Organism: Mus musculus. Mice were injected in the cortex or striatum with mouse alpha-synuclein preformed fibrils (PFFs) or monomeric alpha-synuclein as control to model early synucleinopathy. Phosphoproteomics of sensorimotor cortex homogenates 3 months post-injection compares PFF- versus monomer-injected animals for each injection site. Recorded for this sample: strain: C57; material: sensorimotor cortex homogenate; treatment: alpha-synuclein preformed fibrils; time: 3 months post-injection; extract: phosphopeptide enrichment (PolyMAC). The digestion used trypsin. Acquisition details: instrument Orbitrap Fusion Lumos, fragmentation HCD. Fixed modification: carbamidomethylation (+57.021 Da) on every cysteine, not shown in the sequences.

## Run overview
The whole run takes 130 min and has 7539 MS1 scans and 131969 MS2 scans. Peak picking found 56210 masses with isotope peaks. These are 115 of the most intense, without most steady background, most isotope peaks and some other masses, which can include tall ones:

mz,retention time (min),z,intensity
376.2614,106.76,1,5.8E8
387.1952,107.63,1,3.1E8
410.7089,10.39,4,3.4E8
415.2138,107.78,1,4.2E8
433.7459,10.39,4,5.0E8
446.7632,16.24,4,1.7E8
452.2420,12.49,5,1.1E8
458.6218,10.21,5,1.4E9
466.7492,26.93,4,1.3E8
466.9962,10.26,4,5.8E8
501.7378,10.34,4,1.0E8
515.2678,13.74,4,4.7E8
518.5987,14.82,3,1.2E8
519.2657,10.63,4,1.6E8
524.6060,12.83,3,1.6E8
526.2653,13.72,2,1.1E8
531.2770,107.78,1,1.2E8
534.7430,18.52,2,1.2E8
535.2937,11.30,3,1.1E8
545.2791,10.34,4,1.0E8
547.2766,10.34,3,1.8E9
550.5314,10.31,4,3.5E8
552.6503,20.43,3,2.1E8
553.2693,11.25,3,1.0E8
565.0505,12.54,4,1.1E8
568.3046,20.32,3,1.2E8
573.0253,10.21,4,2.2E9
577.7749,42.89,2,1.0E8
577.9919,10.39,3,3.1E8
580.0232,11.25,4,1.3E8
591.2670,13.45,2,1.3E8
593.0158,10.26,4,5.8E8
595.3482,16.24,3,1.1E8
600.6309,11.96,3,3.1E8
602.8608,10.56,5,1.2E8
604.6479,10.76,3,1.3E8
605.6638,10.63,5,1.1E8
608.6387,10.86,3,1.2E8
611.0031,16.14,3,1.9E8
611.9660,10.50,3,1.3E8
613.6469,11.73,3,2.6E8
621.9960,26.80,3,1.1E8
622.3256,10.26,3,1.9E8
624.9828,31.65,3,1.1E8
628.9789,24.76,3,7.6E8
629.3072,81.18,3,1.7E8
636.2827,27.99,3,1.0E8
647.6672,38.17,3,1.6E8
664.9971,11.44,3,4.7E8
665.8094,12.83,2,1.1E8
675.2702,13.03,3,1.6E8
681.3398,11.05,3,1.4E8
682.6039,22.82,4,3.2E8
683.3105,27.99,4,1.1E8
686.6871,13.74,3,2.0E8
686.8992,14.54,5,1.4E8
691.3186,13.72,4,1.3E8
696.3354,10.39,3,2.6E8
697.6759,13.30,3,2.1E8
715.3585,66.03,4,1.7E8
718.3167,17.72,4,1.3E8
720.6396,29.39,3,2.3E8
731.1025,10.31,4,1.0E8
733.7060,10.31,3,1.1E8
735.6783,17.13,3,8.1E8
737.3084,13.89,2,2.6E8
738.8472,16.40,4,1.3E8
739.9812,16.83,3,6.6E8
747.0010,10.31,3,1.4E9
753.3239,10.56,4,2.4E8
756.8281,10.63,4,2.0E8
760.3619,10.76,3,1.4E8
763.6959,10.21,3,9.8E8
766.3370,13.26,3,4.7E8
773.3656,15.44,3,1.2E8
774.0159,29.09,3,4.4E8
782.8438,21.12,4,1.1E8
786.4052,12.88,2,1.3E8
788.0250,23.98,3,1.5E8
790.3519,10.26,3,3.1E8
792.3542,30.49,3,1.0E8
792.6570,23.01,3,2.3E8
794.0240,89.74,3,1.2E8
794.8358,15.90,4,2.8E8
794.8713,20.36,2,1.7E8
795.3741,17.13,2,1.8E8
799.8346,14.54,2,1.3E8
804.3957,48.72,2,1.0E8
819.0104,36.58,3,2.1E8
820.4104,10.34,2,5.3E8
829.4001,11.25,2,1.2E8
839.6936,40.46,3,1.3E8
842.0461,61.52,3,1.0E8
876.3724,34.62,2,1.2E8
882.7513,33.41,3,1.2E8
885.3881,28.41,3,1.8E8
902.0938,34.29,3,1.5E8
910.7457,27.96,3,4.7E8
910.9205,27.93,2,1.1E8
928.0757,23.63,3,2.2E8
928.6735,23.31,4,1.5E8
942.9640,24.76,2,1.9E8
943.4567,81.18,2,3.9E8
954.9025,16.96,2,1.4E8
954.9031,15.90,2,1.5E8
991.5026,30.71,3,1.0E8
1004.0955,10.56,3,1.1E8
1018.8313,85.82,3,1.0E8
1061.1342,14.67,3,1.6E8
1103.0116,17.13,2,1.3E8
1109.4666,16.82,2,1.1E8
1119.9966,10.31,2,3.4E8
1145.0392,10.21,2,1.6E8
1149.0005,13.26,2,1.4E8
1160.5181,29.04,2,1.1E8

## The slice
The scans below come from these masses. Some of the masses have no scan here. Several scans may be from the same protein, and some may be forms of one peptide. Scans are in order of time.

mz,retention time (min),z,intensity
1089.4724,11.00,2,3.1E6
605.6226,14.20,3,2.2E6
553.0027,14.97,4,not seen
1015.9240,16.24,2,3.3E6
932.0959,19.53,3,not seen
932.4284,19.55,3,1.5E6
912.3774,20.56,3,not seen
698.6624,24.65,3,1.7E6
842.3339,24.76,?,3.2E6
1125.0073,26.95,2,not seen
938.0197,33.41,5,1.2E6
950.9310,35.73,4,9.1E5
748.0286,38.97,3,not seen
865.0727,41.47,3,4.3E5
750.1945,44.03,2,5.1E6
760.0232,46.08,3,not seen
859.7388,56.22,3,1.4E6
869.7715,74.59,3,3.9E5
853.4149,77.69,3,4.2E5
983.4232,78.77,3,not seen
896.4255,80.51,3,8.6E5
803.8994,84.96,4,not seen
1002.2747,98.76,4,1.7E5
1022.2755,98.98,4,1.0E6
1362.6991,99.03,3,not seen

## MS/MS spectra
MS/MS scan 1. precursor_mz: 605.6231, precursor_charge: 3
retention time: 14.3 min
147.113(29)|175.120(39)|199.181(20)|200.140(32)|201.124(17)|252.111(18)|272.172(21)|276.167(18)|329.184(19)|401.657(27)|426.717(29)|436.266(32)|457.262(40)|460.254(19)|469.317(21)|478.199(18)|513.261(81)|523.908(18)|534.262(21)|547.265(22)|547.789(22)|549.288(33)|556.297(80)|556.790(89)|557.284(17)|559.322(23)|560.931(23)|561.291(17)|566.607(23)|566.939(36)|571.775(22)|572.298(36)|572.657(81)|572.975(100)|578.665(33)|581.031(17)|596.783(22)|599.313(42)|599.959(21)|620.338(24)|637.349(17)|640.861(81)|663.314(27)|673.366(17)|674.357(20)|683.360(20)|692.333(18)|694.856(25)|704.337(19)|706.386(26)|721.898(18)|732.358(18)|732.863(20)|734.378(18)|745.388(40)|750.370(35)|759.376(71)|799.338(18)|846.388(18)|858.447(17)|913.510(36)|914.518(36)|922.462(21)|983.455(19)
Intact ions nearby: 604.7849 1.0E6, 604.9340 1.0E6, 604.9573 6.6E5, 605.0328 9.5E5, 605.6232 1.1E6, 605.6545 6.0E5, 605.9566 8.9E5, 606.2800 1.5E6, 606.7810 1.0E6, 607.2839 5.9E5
Match: AKESDLSDTLS(ph)PSKEK
Confidence: 0.40
Not ruled out: VEFPRT(ph)YGGRGGWPR 0.10; AKESDLSDTLSPS(ph)KEK 0.05
Marked peaks (top candidate): 759.38 -> y14-H3PO4^2, 200.14 -> b2, 147.11 -> y1, 694.86 -> y13-H3PO4^2, 329.18 -> b3, 846.39 -> b8, 799.34 -> y14-H2O^2

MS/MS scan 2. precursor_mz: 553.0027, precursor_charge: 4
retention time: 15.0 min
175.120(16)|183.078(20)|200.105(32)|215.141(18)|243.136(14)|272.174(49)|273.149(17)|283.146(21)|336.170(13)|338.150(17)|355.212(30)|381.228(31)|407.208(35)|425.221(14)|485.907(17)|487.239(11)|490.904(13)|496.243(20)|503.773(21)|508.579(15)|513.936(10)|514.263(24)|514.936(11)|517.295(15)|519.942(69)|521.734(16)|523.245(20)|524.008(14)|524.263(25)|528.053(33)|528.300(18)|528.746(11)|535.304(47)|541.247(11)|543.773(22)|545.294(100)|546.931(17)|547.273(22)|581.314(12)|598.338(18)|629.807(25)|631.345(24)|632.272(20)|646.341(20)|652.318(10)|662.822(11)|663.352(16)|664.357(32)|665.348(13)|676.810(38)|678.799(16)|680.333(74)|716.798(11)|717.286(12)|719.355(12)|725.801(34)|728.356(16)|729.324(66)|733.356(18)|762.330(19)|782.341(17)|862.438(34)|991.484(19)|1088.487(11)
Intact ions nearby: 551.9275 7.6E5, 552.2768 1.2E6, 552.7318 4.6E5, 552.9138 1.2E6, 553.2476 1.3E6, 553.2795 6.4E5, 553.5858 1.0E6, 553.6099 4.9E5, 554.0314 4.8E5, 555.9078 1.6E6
Match: S(ph)RDSSHERAESQLTPCIR
Confidence: 0.40
Not ruled out: SRDS(ph)SHERAESQLTPCIR 0.20; SRDSS(ph)HERAESQLTPCIR 0.20; SRDSSHERAES(ph)QLTPCIR 0.10
Marked peaks (top candidate): 545.29 -> y4, 676.81 -> b12-H3PO4^2, 725.80 -> b12^2, 543.77 -> y9-NH3^2, 646.34 -> y5, 733.36 -> b13-H3PO4^2, 782.34 -> b13^2, 273.15 -> y4^2, 175.12 -> y1, 717.29 -> b12-NH3^2, 716.80 -> b12-H2O^2

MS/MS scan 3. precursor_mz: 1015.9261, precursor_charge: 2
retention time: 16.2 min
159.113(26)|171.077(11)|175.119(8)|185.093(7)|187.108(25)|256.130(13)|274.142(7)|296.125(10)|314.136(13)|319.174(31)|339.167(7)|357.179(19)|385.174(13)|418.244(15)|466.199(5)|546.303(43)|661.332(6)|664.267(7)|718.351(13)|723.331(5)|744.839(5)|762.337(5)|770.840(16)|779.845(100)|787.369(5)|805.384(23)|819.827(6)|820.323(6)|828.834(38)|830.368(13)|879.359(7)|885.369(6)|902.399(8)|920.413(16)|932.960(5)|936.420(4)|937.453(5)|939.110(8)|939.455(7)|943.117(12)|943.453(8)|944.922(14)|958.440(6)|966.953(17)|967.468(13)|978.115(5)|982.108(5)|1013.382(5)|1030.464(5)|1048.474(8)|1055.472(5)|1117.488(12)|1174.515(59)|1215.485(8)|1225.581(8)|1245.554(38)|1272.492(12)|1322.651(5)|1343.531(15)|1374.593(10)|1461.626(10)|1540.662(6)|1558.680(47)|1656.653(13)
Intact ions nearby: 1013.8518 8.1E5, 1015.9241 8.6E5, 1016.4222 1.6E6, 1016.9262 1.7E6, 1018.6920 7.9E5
Match: SVSTPSEAGS(ph)QDSGDGAVGSR
Confidence: 0.99
Not ruled out: none
Marked peaks: 779.85 -> y17-H3PO4^2, 1174.52 -> y13-H3PO4, 1558.68 -> y17-H3PO4, 546.30 -> y6, 1245.55 -> y14-H3PO4, 828.83 -> y17^2, 319.17 -> y3, 159.11 -> a2, 187.11 -> b2, 805.38 -> y9, 357.18 -> b4-H2O, 920.41 -> y10, 1343.53 -> y14, 418.24 -> y4, 256.13 -> b3-H2O, 314.14 -> int(PSE), 385.17 -> int(PSEA), 718.35 -> y8, 830.37 -> y18-H3PO4^2, 1656.65 -> y17, 1272.49 -> y13, 1117.49 -> y12-H3PO4, 1374.59 -> y15-H3PO4, 296.13 -> int(PSE-H2O), 1461.63 -> y16-H3PO4, 902.40 -> y10-H2O, 1048.47 -> y11, 175.12 -> y1, 274.14 -> b3, 185.09 -> int(PS), 879.36 -> y18^2, 661.33 -> y7, 820.32 -> y17-NH3^2, 819.83 -> y17-H2O^2, 787.37 -> y9-H2O, 1030.46 -> y11-H2O

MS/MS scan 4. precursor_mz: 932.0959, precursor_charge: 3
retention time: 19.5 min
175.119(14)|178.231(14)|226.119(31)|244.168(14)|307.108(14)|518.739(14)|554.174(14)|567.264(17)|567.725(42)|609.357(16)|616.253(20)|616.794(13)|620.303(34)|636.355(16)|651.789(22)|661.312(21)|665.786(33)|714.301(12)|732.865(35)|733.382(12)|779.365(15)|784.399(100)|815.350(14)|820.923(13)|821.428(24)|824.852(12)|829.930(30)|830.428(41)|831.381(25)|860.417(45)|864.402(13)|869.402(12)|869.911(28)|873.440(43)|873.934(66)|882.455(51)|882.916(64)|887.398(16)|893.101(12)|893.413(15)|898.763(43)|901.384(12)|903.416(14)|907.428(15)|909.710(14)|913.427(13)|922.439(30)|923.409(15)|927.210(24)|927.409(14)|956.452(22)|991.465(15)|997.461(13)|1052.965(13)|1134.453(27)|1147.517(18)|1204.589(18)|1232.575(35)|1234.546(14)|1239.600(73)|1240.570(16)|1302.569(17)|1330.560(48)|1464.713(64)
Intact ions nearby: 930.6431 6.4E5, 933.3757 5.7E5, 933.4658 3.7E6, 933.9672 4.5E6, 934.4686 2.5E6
Match: S(ph)RGSGHSQEQPVPQPSVGDPSAPQER
Confidence: 0.40
Not ruled out: SRGS(ph)GHSQEQPVPQPSVGDPSAPQER 0.25; SRGSGHS(ph)QEQPVPQPSVGDPSAPQER 0.20
Marked peaks (top candidate): 784.40 -> y7, 1239.60 -> y12, 1464.71 -> y14, 1330.56 -> b12, 567.73 -> b10^2, 732.87 -> y14^2, 1232.58 -> b12-H3PO4, 620.30 -> y12^2, 665.79 -> b12^2, 1134.45 -> b10, 956.45 -> y9, 616.25 -> b11^2, 1302.57 -> a12, 567.26 -> b11-H3PO4^2, 779.37 -> b8-H3PO4, 175.12 -> y1, 518.74 -> b10-H3PO4^2, 616.79 -> b12-H3PO4^2, 714.30 -> b13^2

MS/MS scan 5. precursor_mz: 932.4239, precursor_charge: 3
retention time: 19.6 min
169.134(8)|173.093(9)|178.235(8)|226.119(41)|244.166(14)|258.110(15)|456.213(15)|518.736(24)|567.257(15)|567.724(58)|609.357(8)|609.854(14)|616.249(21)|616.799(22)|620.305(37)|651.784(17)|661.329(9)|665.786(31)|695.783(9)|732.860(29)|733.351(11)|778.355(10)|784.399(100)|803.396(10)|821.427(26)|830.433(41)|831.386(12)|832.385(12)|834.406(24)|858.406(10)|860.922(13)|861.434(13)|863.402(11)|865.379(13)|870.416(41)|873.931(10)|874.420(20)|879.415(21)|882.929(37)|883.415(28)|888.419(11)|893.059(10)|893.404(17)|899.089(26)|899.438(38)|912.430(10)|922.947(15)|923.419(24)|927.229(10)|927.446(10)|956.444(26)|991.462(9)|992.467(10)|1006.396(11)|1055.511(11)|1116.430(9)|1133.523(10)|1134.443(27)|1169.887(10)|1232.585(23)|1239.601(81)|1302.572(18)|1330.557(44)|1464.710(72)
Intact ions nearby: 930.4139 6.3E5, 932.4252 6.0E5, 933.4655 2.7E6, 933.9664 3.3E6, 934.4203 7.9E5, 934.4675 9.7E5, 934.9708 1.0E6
Match: S(ph)RGSGHSQEQPVPQPSVGDPSAPQER at M+1
Confidence: 0.35
Not ruled out: SRGS(ph)GHSQEQPVPQPSVGDPSAPQER at M+1 0.30; SRGSGHS(ph)QEQPVPQPSVGDPSAPQER at M+1 0.20
Marked peaks (top candidate): 784.40 -> y7, 1239.60 -> y12, 1464.71 -> y14, 567.72 -> b10^2, 1330.56 -> b12, 226.12 -> int(QP), 899.44 -> y8, 620.31 -> y12^2, 665.79 -> b12^2, 732.86 -> y14^2, 1134.44 -> b10, 956.44 -> y9, 518.74 -> b10-H3PO4^2, 1232.59 -> b12-H3PO4, 616.80 -> b12-H3PO4^2, 616.25 -> b11^2, 1302.57 -> a12, 456.21 -> int(PSVGD), 258.11 -> int(QE), 567.26 -> b11-H3PO4^2, 1055.51 -> y10, 1133.52 -> b11-H3PO4, 1116.43 -> b10-H2O

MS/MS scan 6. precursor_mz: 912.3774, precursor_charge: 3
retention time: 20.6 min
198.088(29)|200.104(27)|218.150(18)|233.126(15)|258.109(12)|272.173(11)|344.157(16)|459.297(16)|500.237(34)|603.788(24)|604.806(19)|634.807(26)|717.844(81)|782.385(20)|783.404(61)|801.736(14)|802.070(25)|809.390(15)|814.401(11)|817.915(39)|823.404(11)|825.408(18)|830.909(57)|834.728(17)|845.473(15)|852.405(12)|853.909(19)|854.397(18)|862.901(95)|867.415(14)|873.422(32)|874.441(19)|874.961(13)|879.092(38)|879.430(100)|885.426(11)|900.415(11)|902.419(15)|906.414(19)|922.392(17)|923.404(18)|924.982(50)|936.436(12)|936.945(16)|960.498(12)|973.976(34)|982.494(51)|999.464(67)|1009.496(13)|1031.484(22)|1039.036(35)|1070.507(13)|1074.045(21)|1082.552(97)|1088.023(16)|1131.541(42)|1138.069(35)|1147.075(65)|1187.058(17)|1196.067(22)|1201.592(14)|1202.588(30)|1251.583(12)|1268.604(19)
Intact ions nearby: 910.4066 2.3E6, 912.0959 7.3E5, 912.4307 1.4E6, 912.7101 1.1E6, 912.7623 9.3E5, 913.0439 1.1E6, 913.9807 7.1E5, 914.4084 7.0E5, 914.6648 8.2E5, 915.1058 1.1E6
Match: SS(ph)PDS(ph)PENTPPPTPTAPSSGSQHSGR
Confidence: 0.25
Not ruled out: SSPDS(ph)PENT(ph)PPPTPTAPSSGSQHSGR 0.10; S(ph)SPDS(ph)PENTPPPTPTAPSSGSQHSGR 0.10; SS(ph)PDSPENT(ph)PPPTPTAPSSGSQHSGR 0.05
Marked peaks (top candidate): 999.46 -> y10, 830.91 -> y17^2, 500.24 -> y10^2, 634.81 -> y13^2, 782.39 -> y16^2, 1268.60 -> y13, 902.42 -> y9, 1070.51 -> y11, 1251.58 -> y13-NH3

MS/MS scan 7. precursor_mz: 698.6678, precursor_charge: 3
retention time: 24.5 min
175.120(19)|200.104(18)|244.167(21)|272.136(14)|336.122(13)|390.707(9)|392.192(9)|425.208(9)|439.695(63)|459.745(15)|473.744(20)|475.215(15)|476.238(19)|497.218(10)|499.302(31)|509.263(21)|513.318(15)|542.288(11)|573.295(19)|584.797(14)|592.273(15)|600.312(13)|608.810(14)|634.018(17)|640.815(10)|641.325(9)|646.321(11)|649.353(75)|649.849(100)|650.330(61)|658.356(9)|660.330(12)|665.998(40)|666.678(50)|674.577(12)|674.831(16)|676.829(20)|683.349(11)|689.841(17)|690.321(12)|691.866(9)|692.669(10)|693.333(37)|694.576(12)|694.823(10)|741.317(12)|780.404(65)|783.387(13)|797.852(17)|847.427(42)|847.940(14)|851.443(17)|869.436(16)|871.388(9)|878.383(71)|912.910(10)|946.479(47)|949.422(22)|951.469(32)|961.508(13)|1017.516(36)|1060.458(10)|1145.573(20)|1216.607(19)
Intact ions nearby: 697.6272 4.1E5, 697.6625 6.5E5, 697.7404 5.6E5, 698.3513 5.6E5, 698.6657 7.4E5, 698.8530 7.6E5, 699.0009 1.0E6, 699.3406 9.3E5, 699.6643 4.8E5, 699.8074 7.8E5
Match: GSGTGHPVPGVAQAPDS(ph)PAGVR
Confidence: 0.90
Not ruled out: none
Marked peaks: 878.38 -> y8, 780.40 -> y8-H3PO4, 439.70 -> y8^2, 946.48 -> b11, 693.33 -> b8, 1017.52 -> b12, 499.30 -> y5, 949.42 -> y9, 509.26 -> b12^2, 473.74 -> b11^2, 1145.57 -> b13, 1216.61 -> b14, 175.12 -> y1, 573.30 -> b13^2, 200.10 -> int(AQ), 851.44 -> y9-H3PO4, 475.22 -> y9^2, 608.81 -> b14^2, 683.35 -> y7-H3PO4, 692.67 -> p-H2O^3, 1060.46 -> y10-NH3, 497.22 -> b6, 390.71 -> y8-H3PO4^2

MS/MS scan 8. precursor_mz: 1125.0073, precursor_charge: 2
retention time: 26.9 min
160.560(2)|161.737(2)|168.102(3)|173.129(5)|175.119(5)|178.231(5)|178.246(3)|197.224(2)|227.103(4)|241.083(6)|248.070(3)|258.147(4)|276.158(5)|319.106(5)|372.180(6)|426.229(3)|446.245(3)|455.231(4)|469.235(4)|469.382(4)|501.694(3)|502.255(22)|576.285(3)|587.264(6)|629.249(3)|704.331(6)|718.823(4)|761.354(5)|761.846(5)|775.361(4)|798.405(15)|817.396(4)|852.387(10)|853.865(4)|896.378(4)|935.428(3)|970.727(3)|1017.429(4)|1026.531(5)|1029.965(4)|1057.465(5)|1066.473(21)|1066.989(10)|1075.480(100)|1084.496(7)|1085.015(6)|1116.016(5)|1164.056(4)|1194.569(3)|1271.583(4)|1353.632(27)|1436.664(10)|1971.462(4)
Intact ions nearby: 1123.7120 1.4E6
Match: (ac)-SELNTKT(ph)PPAANQASDPEEK
Confidence: 0.90
Not ruled out: none
Marked peaks: 1353.63 -> y13, 502.26 -> y4, 798.41 -> b7-H3PO4, 1436.66 -> y14-H3PO4, 587.26 -> b5, 241.08 -> b2-H2O, 372.18 -> b3, 1116.02 -> p-H2O^2, 276.16 -> y2, 896.38 -> b7, 258.15 -> y2-H2O, 775.36 -> y7

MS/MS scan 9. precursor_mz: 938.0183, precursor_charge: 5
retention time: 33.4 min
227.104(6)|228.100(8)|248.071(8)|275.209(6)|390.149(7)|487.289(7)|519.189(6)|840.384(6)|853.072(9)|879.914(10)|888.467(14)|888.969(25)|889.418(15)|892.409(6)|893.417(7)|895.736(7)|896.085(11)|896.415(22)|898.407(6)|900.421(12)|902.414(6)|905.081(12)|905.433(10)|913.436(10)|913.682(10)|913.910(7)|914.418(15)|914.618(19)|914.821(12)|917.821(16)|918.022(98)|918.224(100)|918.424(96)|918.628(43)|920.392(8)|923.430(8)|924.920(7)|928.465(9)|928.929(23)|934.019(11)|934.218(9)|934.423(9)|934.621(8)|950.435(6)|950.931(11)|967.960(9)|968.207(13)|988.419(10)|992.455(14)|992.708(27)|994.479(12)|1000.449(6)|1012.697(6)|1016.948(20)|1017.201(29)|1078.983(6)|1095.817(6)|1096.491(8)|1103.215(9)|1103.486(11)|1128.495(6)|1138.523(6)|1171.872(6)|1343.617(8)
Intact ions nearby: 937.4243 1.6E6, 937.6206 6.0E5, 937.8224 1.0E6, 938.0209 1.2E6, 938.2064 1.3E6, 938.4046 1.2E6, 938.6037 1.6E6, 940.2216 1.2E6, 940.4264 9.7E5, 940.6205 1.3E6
Match: no reliable match

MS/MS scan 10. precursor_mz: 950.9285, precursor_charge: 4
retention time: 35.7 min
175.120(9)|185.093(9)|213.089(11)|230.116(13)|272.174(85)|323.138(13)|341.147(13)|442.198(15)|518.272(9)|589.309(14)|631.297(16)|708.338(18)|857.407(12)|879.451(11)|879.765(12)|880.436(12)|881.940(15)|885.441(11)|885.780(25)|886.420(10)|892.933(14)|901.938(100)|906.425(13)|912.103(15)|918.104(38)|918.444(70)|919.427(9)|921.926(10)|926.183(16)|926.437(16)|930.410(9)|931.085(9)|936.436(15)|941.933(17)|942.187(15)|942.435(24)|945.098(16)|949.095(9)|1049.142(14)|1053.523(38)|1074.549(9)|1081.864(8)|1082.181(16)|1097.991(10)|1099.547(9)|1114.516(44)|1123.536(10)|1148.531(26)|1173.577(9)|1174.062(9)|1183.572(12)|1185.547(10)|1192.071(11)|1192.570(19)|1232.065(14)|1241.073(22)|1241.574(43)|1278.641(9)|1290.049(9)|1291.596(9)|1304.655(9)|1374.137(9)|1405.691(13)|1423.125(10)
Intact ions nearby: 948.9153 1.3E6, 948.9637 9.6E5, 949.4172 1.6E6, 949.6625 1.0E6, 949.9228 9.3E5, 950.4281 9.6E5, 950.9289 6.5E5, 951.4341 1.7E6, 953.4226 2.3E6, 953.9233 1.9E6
Match: ETQT(ph)PVTAQPKEDEEEEDDVATPKPPVEPEEEK
Confidence: 0.25
Not ruled out: ETQTPVTAQPKEDEEEEDDVAT(ph)PKPPVEPEEEK 0.15; ET(ph)QTPVTAQPKEDEEEEDDVATPKPPVEPEEEK 0.10; ETQTPVT(ph)AQPKEDEEEEDDVATPKPPVEPEEEK 0.05
Marked peaks (top candidate): 1053.52 -> y9, 1148.53 -> y20^2, 926.44 -> p-H3PO4^4, 631.30 -> y5, 442.20 -> b4-H3PO4, 881.94 -> y16-NH3^2, 341.15 -> b3-H2O, 213.09 -> b2-H2O, 1423.13 -> b25^2, 1374.14 -> b25-H3PO4^2, 949.10 -> b25^3, 1278.64 -> y11

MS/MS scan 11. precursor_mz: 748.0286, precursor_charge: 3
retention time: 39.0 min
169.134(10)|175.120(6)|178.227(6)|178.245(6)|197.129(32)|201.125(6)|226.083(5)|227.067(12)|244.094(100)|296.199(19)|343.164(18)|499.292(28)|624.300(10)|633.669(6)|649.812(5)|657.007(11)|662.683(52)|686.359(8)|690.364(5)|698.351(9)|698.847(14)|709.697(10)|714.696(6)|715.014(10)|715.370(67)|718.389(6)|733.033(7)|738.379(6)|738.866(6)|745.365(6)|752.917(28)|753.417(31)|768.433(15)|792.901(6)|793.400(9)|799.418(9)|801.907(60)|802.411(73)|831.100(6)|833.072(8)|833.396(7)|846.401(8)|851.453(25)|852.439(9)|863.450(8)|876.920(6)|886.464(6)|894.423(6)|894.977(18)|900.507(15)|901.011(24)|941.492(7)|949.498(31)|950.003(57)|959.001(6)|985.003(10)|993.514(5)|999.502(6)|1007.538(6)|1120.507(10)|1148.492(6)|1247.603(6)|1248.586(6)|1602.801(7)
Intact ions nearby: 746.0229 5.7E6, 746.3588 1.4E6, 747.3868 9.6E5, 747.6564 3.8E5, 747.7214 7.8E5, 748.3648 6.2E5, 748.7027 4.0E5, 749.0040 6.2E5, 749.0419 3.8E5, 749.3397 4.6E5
Match: S(ph)ASQSSLDKLDQELKEQQK
Confidence: 0.45
Not ruled out: SAS(ph)QSSLDKLDQELKEQQK 0.10
Marked peaks (top candidate): 715.37 -> p-H3PO4^3, 950.00 -> y16-H2O^2, 851.45 -> y14^2, 894.98 -> y15^2, 799.42 -> y13-NH3^2, 886.46 -> y15-NH3^2, 999.50 -> b10-H3PO4, 959.00 -> y16^2, 993.51 -> y17-H2O^2

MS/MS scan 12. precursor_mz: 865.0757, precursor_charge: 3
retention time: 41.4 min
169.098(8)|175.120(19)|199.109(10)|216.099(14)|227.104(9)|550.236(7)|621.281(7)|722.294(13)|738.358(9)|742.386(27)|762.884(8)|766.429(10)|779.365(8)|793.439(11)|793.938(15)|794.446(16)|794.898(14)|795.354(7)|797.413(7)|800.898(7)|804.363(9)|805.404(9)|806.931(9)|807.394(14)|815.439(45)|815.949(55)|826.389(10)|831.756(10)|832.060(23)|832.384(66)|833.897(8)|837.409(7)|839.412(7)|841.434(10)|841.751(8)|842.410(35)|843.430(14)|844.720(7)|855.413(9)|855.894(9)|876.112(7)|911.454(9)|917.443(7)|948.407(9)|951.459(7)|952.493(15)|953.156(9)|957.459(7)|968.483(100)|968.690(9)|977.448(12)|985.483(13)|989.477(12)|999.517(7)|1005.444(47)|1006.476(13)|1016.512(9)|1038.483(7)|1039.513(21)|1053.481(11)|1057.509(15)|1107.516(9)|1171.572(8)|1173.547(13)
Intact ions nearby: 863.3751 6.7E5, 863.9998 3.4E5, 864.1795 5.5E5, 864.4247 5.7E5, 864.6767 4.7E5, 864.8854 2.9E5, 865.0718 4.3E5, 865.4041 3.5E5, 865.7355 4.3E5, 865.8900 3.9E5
Match: SRS(ph)PVDSPVPASM(ox)FAPEPSSPGAAR
Confidence: 0.55
Not ruled out: S(ph)RSPVDSPVPASM(ox)FAPEPSSPGAAR 0.25; SRSPVDS(ph)PVPASM(ox)FAPEPSSPGAAR 0.05
Marked peaks (top candidate): 968.48 -> y10, 1005.44 -> b9, 742.39 -> y8, 1039.51 -> y11, 175.12 -> y1, 722.29 -> b6, 977.45 -> a9, 951.46 -> y10-NH3, 550.24 -> int(PASM(ox)F)

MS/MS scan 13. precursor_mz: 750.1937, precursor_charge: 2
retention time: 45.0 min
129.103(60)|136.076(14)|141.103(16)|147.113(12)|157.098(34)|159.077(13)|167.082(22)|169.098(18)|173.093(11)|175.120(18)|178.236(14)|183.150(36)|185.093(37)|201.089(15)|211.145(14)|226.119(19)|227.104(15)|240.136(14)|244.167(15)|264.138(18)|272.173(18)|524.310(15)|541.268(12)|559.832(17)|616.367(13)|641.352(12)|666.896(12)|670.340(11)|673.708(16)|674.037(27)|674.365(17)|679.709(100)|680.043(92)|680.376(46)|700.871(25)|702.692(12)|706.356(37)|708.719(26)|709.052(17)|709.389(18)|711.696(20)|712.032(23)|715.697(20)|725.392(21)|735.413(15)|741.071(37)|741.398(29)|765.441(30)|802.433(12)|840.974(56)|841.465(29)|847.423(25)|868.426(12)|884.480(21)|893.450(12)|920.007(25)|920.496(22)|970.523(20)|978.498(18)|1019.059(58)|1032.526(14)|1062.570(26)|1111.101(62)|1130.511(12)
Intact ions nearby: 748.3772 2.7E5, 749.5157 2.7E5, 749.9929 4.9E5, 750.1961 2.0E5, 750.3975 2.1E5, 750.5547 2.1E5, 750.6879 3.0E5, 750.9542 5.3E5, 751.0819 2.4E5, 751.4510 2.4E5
Match: no peptide assigned

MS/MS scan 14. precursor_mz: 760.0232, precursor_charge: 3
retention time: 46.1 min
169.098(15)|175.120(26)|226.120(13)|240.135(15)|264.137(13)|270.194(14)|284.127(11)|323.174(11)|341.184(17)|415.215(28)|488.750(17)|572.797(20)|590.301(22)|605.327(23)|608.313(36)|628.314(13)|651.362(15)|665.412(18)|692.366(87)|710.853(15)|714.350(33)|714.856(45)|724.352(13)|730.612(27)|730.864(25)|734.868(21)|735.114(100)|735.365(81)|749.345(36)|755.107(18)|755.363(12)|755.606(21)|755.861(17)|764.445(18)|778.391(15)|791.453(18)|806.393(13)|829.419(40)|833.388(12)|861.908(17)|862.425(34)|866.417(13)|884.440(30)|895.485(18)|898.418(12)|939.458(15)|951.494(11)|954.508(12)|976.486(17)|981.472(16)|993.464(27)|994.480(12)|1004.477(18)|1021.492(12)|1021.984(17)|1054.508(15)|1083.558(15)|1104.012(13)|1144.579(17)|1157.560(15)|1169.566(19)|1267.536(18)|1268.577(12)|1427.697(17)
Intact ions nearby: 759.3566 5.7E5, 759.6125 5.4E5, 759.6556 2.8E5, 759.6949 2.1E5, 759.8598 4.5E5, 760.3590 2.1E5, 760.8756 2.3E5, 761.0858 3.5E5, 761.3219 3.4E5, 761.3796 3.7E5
Match: GPELMAIEGLENGEGPTT(ph)AGPR at M+2
Confidence: 0.15
Not ruled out: GPELMAIEGLENGEGPT(ph)TAGPR at M+2 0.10
Marked peaks (top candidate): 175.12 -> y1, 341.18 -> y7-H3PO4^2, 898.42 -> b9, 284.13 -> b3

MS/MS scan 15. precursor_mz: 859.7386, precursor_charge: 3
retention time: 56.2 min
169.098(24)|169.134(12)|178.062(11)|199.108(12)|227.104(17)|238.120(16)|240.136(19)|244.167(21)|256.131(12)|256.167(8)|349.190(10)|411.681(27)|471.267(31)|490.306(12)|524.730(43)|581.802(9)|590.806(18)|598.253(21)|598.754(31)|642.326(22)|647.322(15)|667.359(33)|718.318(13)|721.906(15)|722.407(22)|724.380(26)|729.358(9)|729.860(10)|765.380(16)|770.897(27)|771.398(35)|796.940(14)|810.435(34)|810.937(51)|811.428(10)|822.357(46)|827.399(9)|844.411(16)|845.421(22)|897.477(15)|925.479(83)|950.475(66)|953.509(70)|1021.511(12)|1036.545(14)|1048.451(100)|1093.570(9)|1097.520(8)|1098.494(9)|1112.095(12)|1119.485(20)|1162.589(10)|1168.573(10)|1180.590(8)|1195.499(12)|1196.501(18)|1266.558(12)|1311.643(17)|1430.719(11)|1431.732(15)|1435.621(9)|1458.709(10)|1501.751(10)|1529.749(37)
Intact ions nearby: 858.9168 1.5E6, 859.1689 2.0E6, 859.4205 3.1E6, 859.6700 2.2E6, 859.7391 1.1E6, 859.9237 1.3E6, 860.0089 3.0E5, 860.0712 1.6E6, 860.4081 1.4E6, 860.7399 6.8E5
Match: SRSPVDSPVPASMFAPEPSS(ph)PGAAR
Confidence: 0.80
Not ruled out: SRSPVDSPVPASMFAPEPS(ph)SPGAAR 0.10
Marked peaks (top candidate): 1048.45 -> y10, 925.48 -> b9, 950.48 -> y10-H3PO4, 822.36 -> y8, 524.73 -> y10^2, 1529.75 -> b15, 471.27 -> y5, 411.68 -> y8^2, 724.38 -> y8-H3PO4, 169.10 -> int(PA), 642.33 -> b6, 1119.49 -> y11, 590.81 -> b12^2, 227.10 -> int(PE), 1311.64 -> b13, 238.12 -> int(PAS-H2O), 765.38 -> b15^2, 1431.73 -> a14 M+1, 647.32 -> b13-H2O^2, 1266.56 -> y12, 1021.51 -> y11-H3PO4, 256.13 -> int(PAS), 199.11 -> int(PE-CO), 1430.72 -> a14, 1162.59 -> b12-H2O, 729.86 -> b14^2, 1168.57 -> y12-H3PO4, 1458.71 -> b14, 1501.75 -> a15, 581.80 -> b12-H2O^2, 729.36 -> b7, 1093.57 -> b11

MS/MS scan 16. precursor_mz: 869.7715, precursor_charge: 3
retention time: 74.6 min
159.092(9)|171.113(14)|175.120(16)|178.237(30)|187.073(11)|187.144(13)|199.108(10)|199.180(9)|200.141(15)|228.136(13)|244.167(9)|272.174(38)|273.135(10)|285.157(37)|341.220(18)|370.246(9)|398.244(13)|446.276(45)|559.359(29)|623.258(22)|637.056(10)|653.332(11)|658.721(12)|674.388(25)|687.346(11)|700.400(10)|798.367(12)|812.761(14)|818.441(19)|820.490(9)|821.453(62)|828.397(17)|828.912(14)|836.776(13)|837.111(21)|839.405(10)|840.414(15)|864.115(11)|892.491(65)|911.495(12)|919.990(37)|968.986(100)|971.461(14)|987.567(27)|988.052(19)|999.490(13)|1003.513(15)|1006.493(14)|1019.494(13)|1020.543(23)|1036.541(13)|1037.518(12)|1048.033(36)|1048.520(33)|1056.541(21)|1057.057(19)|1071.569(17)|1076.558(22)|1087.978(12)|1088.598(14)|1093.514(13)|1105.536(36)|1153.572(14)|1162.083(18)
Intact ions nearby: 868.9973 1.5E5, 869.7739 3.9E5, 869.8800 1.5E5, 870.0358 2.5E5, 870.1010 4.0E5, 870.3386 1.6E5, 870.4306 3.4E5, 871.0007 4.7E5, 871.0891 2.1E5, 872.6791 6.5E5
Match: GLNLDGTPALSTLGGFSPASKPSS(ph)PR
Confidence: 0.75
Not ruled out: GLNLDGTPALSTLGGFSPASKPS(ph)SPR 0.10
Marked peaks (top candidate): 968.99 -> y19^2, 272.17 -> y2, 919.99 -> y19-H3PO4^2, 285.16 -> b3, 1048.03 -> y21^2, 1105.54 -> y22^2, 623.26 -> y5, 1076.56 -> b23-NH3^2, 837.11 -> p-H3PO4^3, 1056.54 -> y22-H3PO4^2, 341.22 -> int(LNL), 1162.08 -> y23^2, 828.40 -> y16^2, 175.12 -> y1, 171.11 -> b2, 1153.57 -> y23-NH3^2, 1093.51 -> y10, 398.24 -> b4, 228.14 -> int(LGG), 653.33 -> b7-H2O, 370.25 -> a4

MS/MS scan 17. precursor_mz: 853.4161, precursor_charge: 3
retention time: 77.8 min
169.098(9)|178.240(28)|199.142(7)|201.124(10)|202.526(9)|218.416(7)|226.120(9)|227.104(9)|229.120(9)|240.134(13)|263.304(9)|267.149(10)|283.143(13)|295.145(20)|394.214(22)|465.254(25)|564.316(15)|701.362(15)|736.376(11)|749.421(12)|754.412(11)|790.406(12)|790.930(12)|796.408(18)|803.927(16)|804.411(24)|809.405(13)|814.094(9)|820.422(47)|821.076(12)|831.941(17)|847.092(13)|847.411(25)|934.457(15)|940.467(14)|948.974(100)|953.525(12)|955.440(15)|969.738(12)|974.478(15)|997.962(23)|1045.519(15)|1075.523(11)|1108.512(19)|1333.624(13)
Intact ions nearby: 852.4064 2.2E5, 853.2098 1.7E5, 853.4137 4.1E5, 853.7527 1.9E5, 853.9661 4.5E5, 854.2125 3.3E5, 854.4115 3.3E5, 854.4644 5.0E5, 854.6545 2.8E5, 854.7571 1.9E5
Match: FFVAVPGQVIS(ph)PQSSSGGADLTADK
Confidence: 0.90
Not ruled out: none
Marked peaks: 948.97 -> y20-H3PO4^2, 465.25 -> b4, 847.41 -> y9, 997.96 -> y20^2, 394.21 -> b3, 295.15 -> b2, 1108.51 -> y12, 934.46 -> y10, 564.32 -> b5, 283.14 -> int(PGQ), 1333.62 -> y14, 790.41 -> y8, 267.15 -> a2

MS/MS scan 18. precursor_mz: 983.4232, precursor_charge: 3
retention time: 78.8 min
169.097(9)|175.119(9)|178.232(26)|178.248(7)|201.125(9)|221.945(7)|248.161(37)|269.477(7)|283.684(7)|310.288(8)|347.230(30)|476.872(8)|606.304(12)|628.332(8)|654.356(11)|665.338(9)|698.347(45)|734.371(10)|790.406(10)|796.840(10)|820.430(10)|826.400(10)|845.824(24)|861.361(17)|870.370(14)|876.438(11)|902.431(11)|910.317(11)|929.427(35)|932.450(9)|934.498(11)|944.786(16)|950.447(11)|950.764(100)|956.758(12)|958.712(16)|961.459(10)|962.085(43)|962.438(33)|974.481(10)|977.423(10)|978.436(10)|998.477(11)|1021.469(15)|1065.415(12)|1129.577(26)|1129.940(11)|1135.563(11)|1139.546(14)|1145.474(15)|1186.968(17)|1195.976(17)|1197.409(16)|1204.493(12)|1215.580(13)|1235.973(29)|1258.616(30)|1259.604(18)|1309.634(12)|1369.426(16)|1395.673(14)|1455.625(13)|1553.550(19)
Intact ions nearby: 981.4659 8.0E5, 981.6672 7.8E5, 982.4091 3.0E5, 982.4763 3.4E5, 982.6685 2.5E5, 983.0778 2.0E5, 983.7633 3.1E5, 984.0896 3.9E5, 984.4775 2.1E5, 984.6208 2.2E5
Match: RGS(ph)M(ox)FYDEDGDLAHEFYEETIVTK
Confidence: 0.55
Not ruled out: RGSM(ox)FY(ph)DEDGDLAHEFYEETIVTK 0.45
Marked peaks (top candidate): 950.76 -> p-H3PO4^3, 698.35 -> y11^2, 962.09 -> p-CH4SO^3, 248.16 -> y2, 347.23 -> y3, 1258.62 -> y10, 1235.97 -> b20-H2O^2, 1129.58 -> y9, 845.82 -> b14^2, 1553.55 -> b13, 1195.98 -> b20-H3PO4^2, 861.36 -> b15-H3PO4^2, 1369.43 -> b11, 1197.41 -> b9, 1145.47 -> b19-H3PO4^2, 1395.67 -> y11, 1065.42 -> b17^2, 998.48 -> y17^2, 876.44 -> y15^2, 910.32 -> b15^2, 1129.94 -> b18^2, 977.42 -> p-H2O^3, 790.41 -> y13^2, 796.84 -> b14-H3PO4^2, 201.13 -> int(VT)

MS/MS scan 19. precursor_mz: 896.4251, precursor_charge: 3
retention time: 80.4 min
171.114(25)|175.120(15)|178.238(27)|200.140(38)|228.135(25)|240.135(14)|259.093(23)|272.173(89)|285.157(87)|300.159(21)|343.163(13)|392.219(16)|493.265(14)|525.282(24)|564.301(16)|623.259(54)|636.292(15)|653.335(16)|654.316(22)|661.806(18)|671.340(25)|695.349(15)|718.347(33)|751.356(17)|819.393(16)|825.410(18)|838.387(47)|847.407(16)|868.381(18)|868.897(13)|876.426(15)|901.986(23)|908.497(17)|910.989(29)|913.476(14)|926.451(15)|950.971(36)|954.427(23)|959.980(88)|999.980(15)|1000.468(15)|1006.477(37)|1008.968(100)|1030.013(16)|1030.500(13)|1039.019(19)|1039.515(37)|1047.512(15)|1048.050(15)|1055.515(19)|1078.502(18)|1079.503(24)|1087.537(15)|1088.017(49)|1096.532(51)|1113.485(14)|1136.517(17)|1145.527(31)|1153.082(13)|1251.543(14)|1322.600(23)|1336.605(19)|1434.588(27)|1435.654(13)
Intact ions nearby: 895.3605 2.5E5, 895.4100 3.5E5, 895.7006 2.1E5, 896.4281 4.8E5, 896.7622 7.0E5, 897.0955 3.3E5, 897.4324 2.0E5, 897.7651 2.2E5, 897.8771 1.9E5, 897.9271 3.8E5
Match: GLNLDGTPALSTLGGFS(ph)PASKPSS(ph)PR
Confidence: 0.90
Not ruled out: GLNLDGTPALSTLGGFS(ph)PASKPS(ph)SPR 0.10
Marked peaks (top candidate): 1008.97 -> y19^2, 272.17 -> y2, 959.98 -> y19-H3PO4^2, 285.16 -> b3, 623.26 -> y5, 1096.53 -> y22-H3PO4^2, 838.39 -> y7, 200.14 -> int(LN-CO), 1039.52 -> y21-H3PO4^2 M+1, 1006.48 -> y9, 1145.53 -> y22^2, 1434.59 -> y13, 171.11 -> b2, 228.14 -> int(LN), 671.34 -> b7, 525.28 -> y5-H3PO4, 654.32 -> b7-NH3, 1336.61 -> y13-H3PO4, 1039.02 -> y21-H3PO4^2, 868.38 -> y16^2, 908.50 -> y9-H3PO4, 751.36 -> y6, 1136.52 -> y22-H2O^2, 653.34 -> b7-H2O, 819.39 -> y16-H3PO4^2, 175.12 -> y1, 343.16 -> int(NLD), 1153.08 -> y23-H3PO4^2

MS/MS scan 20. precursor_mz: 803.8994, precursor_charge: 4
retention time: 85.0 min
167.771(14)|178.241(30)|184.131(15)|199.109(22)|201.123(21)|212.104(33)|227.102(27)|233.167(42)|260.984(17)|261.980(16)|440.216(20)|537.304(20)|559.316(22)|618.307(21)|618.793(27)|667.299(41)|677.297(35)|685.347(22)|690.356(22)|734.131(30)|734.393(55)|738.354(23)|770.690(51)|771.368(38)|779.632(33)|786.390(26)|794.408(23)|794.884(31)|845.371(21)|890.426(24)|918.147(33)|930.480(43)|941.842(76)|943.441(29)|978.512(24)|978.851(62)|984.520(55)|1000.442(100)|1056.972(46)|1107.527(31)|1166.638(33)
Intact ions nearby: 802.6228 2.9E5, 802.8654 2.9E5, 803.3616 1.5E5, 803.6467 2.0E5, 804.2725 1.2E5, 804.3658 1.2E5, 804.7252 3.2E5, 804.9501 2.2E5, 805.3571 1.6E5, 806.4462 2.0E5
Match: unassigned

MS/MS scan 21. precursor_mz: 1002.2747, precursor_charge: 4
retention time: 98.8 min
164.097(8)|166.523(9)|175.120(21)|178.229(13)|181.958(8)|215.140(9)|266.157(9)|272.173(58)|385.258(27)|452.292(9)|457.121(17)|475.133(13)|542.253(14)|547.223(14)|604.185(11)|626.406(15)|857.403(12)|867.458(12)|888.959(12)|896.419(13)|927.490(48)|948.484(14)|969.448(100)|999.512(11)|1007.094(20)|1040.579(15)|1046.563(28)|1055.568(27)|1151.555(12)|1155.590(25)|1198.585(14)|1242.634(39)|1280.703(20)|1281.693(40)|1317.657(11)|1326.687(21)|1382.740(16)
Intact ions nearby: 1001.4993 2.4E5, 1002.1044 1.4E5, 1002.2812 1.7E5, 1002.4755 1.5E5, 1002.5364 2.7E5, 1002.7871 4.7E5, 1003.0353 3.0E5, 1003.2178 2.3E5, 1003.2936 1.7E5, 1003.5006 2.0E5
Match: S(ph)APVLIHTSKPFLPDIVLTPLSDELSDIDDAQILPR
Confidence: 0.40
Not ruled out: SAPVLIHTS(ph)KPFLPDIVLTPLSDELSDIDDAQILPR 0.35; SAPVLIHT(ph)SKPFLPDIVLTPLSDELSDIDDAQILPR 0.15
Marked peaks (top candidate): 272.17 -> y2, 927.49 -> y8, 1242.63 -> y11, 1046.56 -> b19-H2O^2, 1055.57 -> b19^2, 385.26 -> y3, 1155.59 -> y10, 175.12 -> y1, 1382.74 -> b25^2, 1040.58 -> y9, 626.41 -> y5, 999.51 -> y18^2, 452.29 -> int(QILP), 215.14 -> int(LT)

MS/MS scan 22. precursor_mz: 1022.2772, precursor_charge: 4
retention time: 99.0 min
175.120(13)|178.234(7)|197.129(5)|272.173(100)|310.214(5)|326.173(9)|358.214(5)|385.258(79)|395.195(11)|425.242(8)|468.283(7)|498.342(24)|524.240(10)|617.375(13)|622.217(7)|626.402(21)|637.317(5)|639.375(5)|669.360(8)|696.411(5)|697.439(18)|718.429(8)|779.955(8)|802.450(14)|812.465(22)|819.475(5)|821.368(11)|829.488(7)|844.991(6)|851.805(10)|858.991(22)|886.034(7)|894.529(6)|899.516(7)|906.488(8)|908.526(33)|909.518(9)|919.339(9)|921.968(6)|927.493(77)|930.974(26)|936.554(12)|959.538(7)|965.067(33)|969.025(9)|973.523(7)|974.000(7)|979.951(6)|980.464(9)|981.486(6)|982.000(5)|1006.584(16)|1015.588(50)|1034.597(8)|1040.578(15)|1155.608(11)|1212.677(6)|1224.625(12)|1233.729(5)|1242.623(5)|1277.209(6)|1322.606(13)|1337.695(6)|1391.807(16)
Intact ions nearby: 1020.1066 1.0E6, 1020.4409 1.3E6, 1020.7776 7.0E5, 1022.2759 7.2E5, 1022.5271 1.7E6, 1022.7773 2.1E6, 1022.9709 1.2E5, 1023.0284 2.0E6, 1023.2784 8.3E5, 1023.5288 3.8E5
Match: SAPVLIHTSKPFLPDIVLTPLS(ph)DELS(ph)DIDDAQILPR
Confidence: 0.55
Not ruled out: SAPVLIHTSKPFLPDIVLT(ph)PLSDELS(ph)DIDDAQILPR 0.45
Marked peaks (top candidate): 272.17 -> y2, 385.26 -> y3, 927.49 -> y8, 1015.59 -> b19^2, 908.53 -> b17^2, 965.07 -> b18^2, 498.34 -> y4, 812.47 -> y7, 858.99 -> b16^2, 626.40 -> y5, 697.44 -> y6, 1006.58 -> b19-H2O^2, 1391.81 -> b13, 1040.58 -> y9, 802.45 -> b15^2, 175.12 -> y1, 1322.61 -> y11, 1224.63 -> y11-H3PO4, 1155.61 -> y10, 326.17 -> int(LPD), 669.36 -> y12-H3PO4^2, 1034.60 -> b10, 425.24 -> int(PDIV), 718.43 -> b7, 622.22 -> int(PLS(ph)DE), 899.52 -> b17-H2O^2, 468.28 -> b5, 1277.21 -> b24-H3PO4^2, 1212.68 -> b23-H3PO4^2, 696.41 -> b13^2, 819.48 -> b8, 358.21 -> int(PFL), 310.21 -> int(PVL), 197.13 -> int(PV), 639.38 -> int(PDIVLT)

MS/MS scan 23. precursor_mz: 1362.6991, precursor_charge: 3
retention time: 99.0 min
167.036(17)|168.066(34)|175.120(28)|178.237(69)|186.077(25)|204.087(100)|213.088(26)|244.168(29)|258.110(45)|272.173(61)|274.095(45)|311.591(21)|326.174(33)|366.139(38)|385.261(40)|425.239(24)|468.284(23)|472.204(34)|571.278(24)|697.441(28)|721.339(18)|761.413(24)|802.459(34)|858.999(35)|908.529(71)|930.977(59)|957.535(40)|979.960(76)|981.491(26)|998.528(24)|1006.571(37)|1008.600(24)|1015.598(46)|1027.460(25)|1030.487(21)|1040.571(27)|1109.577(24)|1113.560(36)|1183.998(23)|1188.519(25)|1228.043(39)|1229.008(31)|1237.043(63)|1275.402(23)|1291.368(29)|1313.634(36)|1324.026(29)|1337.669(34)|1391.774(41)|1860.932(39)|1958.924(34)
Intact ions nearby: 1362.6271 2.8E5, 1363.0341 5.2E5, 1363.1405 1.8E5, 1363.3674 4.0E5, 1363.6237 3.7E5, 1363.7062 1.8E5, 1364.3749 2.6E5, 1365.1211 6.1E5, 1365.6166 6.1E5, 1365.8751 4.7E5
Match: SAPVLIHTSKPFLPDIVLTPLS(ph)DELS(ph)DIDDAQILPR
Confidence: 0.90
Not ruled out: none
Marked peaks: 979.96 -> y17-H3PO4^2, 908.53 -> b17^2, 272.17 -> y2, 1015.60 -> b19^2, 385.26 -> y3, 859.00 -> b16^2, 802.46 -> b15^2, 1958.92 -> y17-H3PO4, 326.17 -> int(LPD), 697.44 -> y6, 175.12 -> y1, 1040.57 -> y9, 468.28 -> b5, 1030.49 -> y18-H3PO4^2

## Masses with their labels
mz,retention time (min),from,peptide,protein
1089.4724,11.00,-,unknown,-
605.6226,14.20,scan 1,AKESDLSDTLS(ph)PSKEK (only a guess),"Slmap, if the peptide is right"
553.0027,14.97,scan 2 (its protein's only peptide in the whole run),S(ph)RDSSHERAESQLTPCIR (site uncertain),Btbd10 (rests on one peptide)
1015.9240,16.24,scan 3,SVSTPSEAGS(ph)QDSGDGAVGSR,Dync1i2
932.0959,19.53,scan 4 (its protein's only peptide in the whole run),S(ph)RGSGHSQEQPVPQPSVGDPSAPQER (site uncertain),Caskin2 (rests on one peptide)
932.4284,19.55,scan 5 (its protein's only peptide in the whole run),S(ph)RGSGHSQEQPVPQPSVGDPSAPQER at M+1 (site uncertain),Caskin2 (rests on one peptide)
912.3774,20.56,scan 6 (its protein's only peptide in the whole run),SS(ph)PDS(ph)PENTPPPTPTAPSSGSQHSGR (only a guess),"Supt3, if the peptide is right (rests on one peptide)"
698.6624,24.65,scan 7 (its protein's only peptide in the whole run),GSGTGHPVPGVAQAPDS(ph)PAGVR,Sntb1 (rests on one peptide)
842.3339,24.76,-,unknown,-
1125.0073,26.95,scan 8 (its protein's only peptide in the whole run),(ac)-SELNTKT(ph)PPAANQASDPEEK,Pcp4l1 (rests on one peptide)
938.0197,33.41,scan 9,unknown,-
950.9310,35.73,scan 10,ETQT(ph)PVTAQPKEDEEEEDDVATPKPPVEPEEEK (only a guess),"Dync1i2, if the peptide is right"
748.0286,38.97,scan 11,S(ph)ASQSSLDKLDQELKEQQK (only a guess),"Spag9, if the peptide is right"
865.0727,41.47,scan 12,SRS(ph)PVDSPVPASM(ox)FAPEPSSPGAAR (site uncertain),Gtpbp1
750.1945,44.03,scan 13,unknown,-
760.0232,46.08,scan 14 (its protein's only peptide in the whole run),GPELMAIEGLENGEGPTT(ph)AGPR at M+2 (only a guess),"Caskin2, if the peptide is right (rests on one peptide)"
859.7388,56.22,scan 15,SRSPVDSPVPASMFAPEPSS(ph)PGAAR (site uncertain),Gtpbp1
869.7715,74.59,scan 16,GLNLDGTPALSTLGGFSPASKPSS(ph)PR (site uncertain),Ccnl1
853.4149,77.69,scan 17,FFVAVPGQVIS(ph)PQSSSGGADLTADK,Spag9
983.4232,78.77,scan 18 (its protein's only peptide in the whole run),RGS(ph)M(ox)FYDEDGDLAHEFYEETIVTK (site uncertain),Tusc2 (rests on one peptide)
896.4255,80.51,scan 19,GLNLDGTPALSTLGGFS(ph)PASKPSS(ph)PR (site uncertain),Ccnl1
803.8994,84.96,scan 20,unknown,-
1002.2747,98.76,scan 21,S(ph)APVLIHTSKPFLPDIVLTPLSDELSDIDDAQILPR (site uncertain),Ralgapa1
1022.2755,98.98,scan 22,SAPVLIHTSKPFLPDIVLTPLS(ph)DELS(ph)DIDDAQILPR (site uncertain),Ralgapa1
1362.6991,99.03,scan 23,SAPVLIHTSKPFLPDIVLTPLS(ph)DELS(ph)DIDDAQILPR,Ralgapa1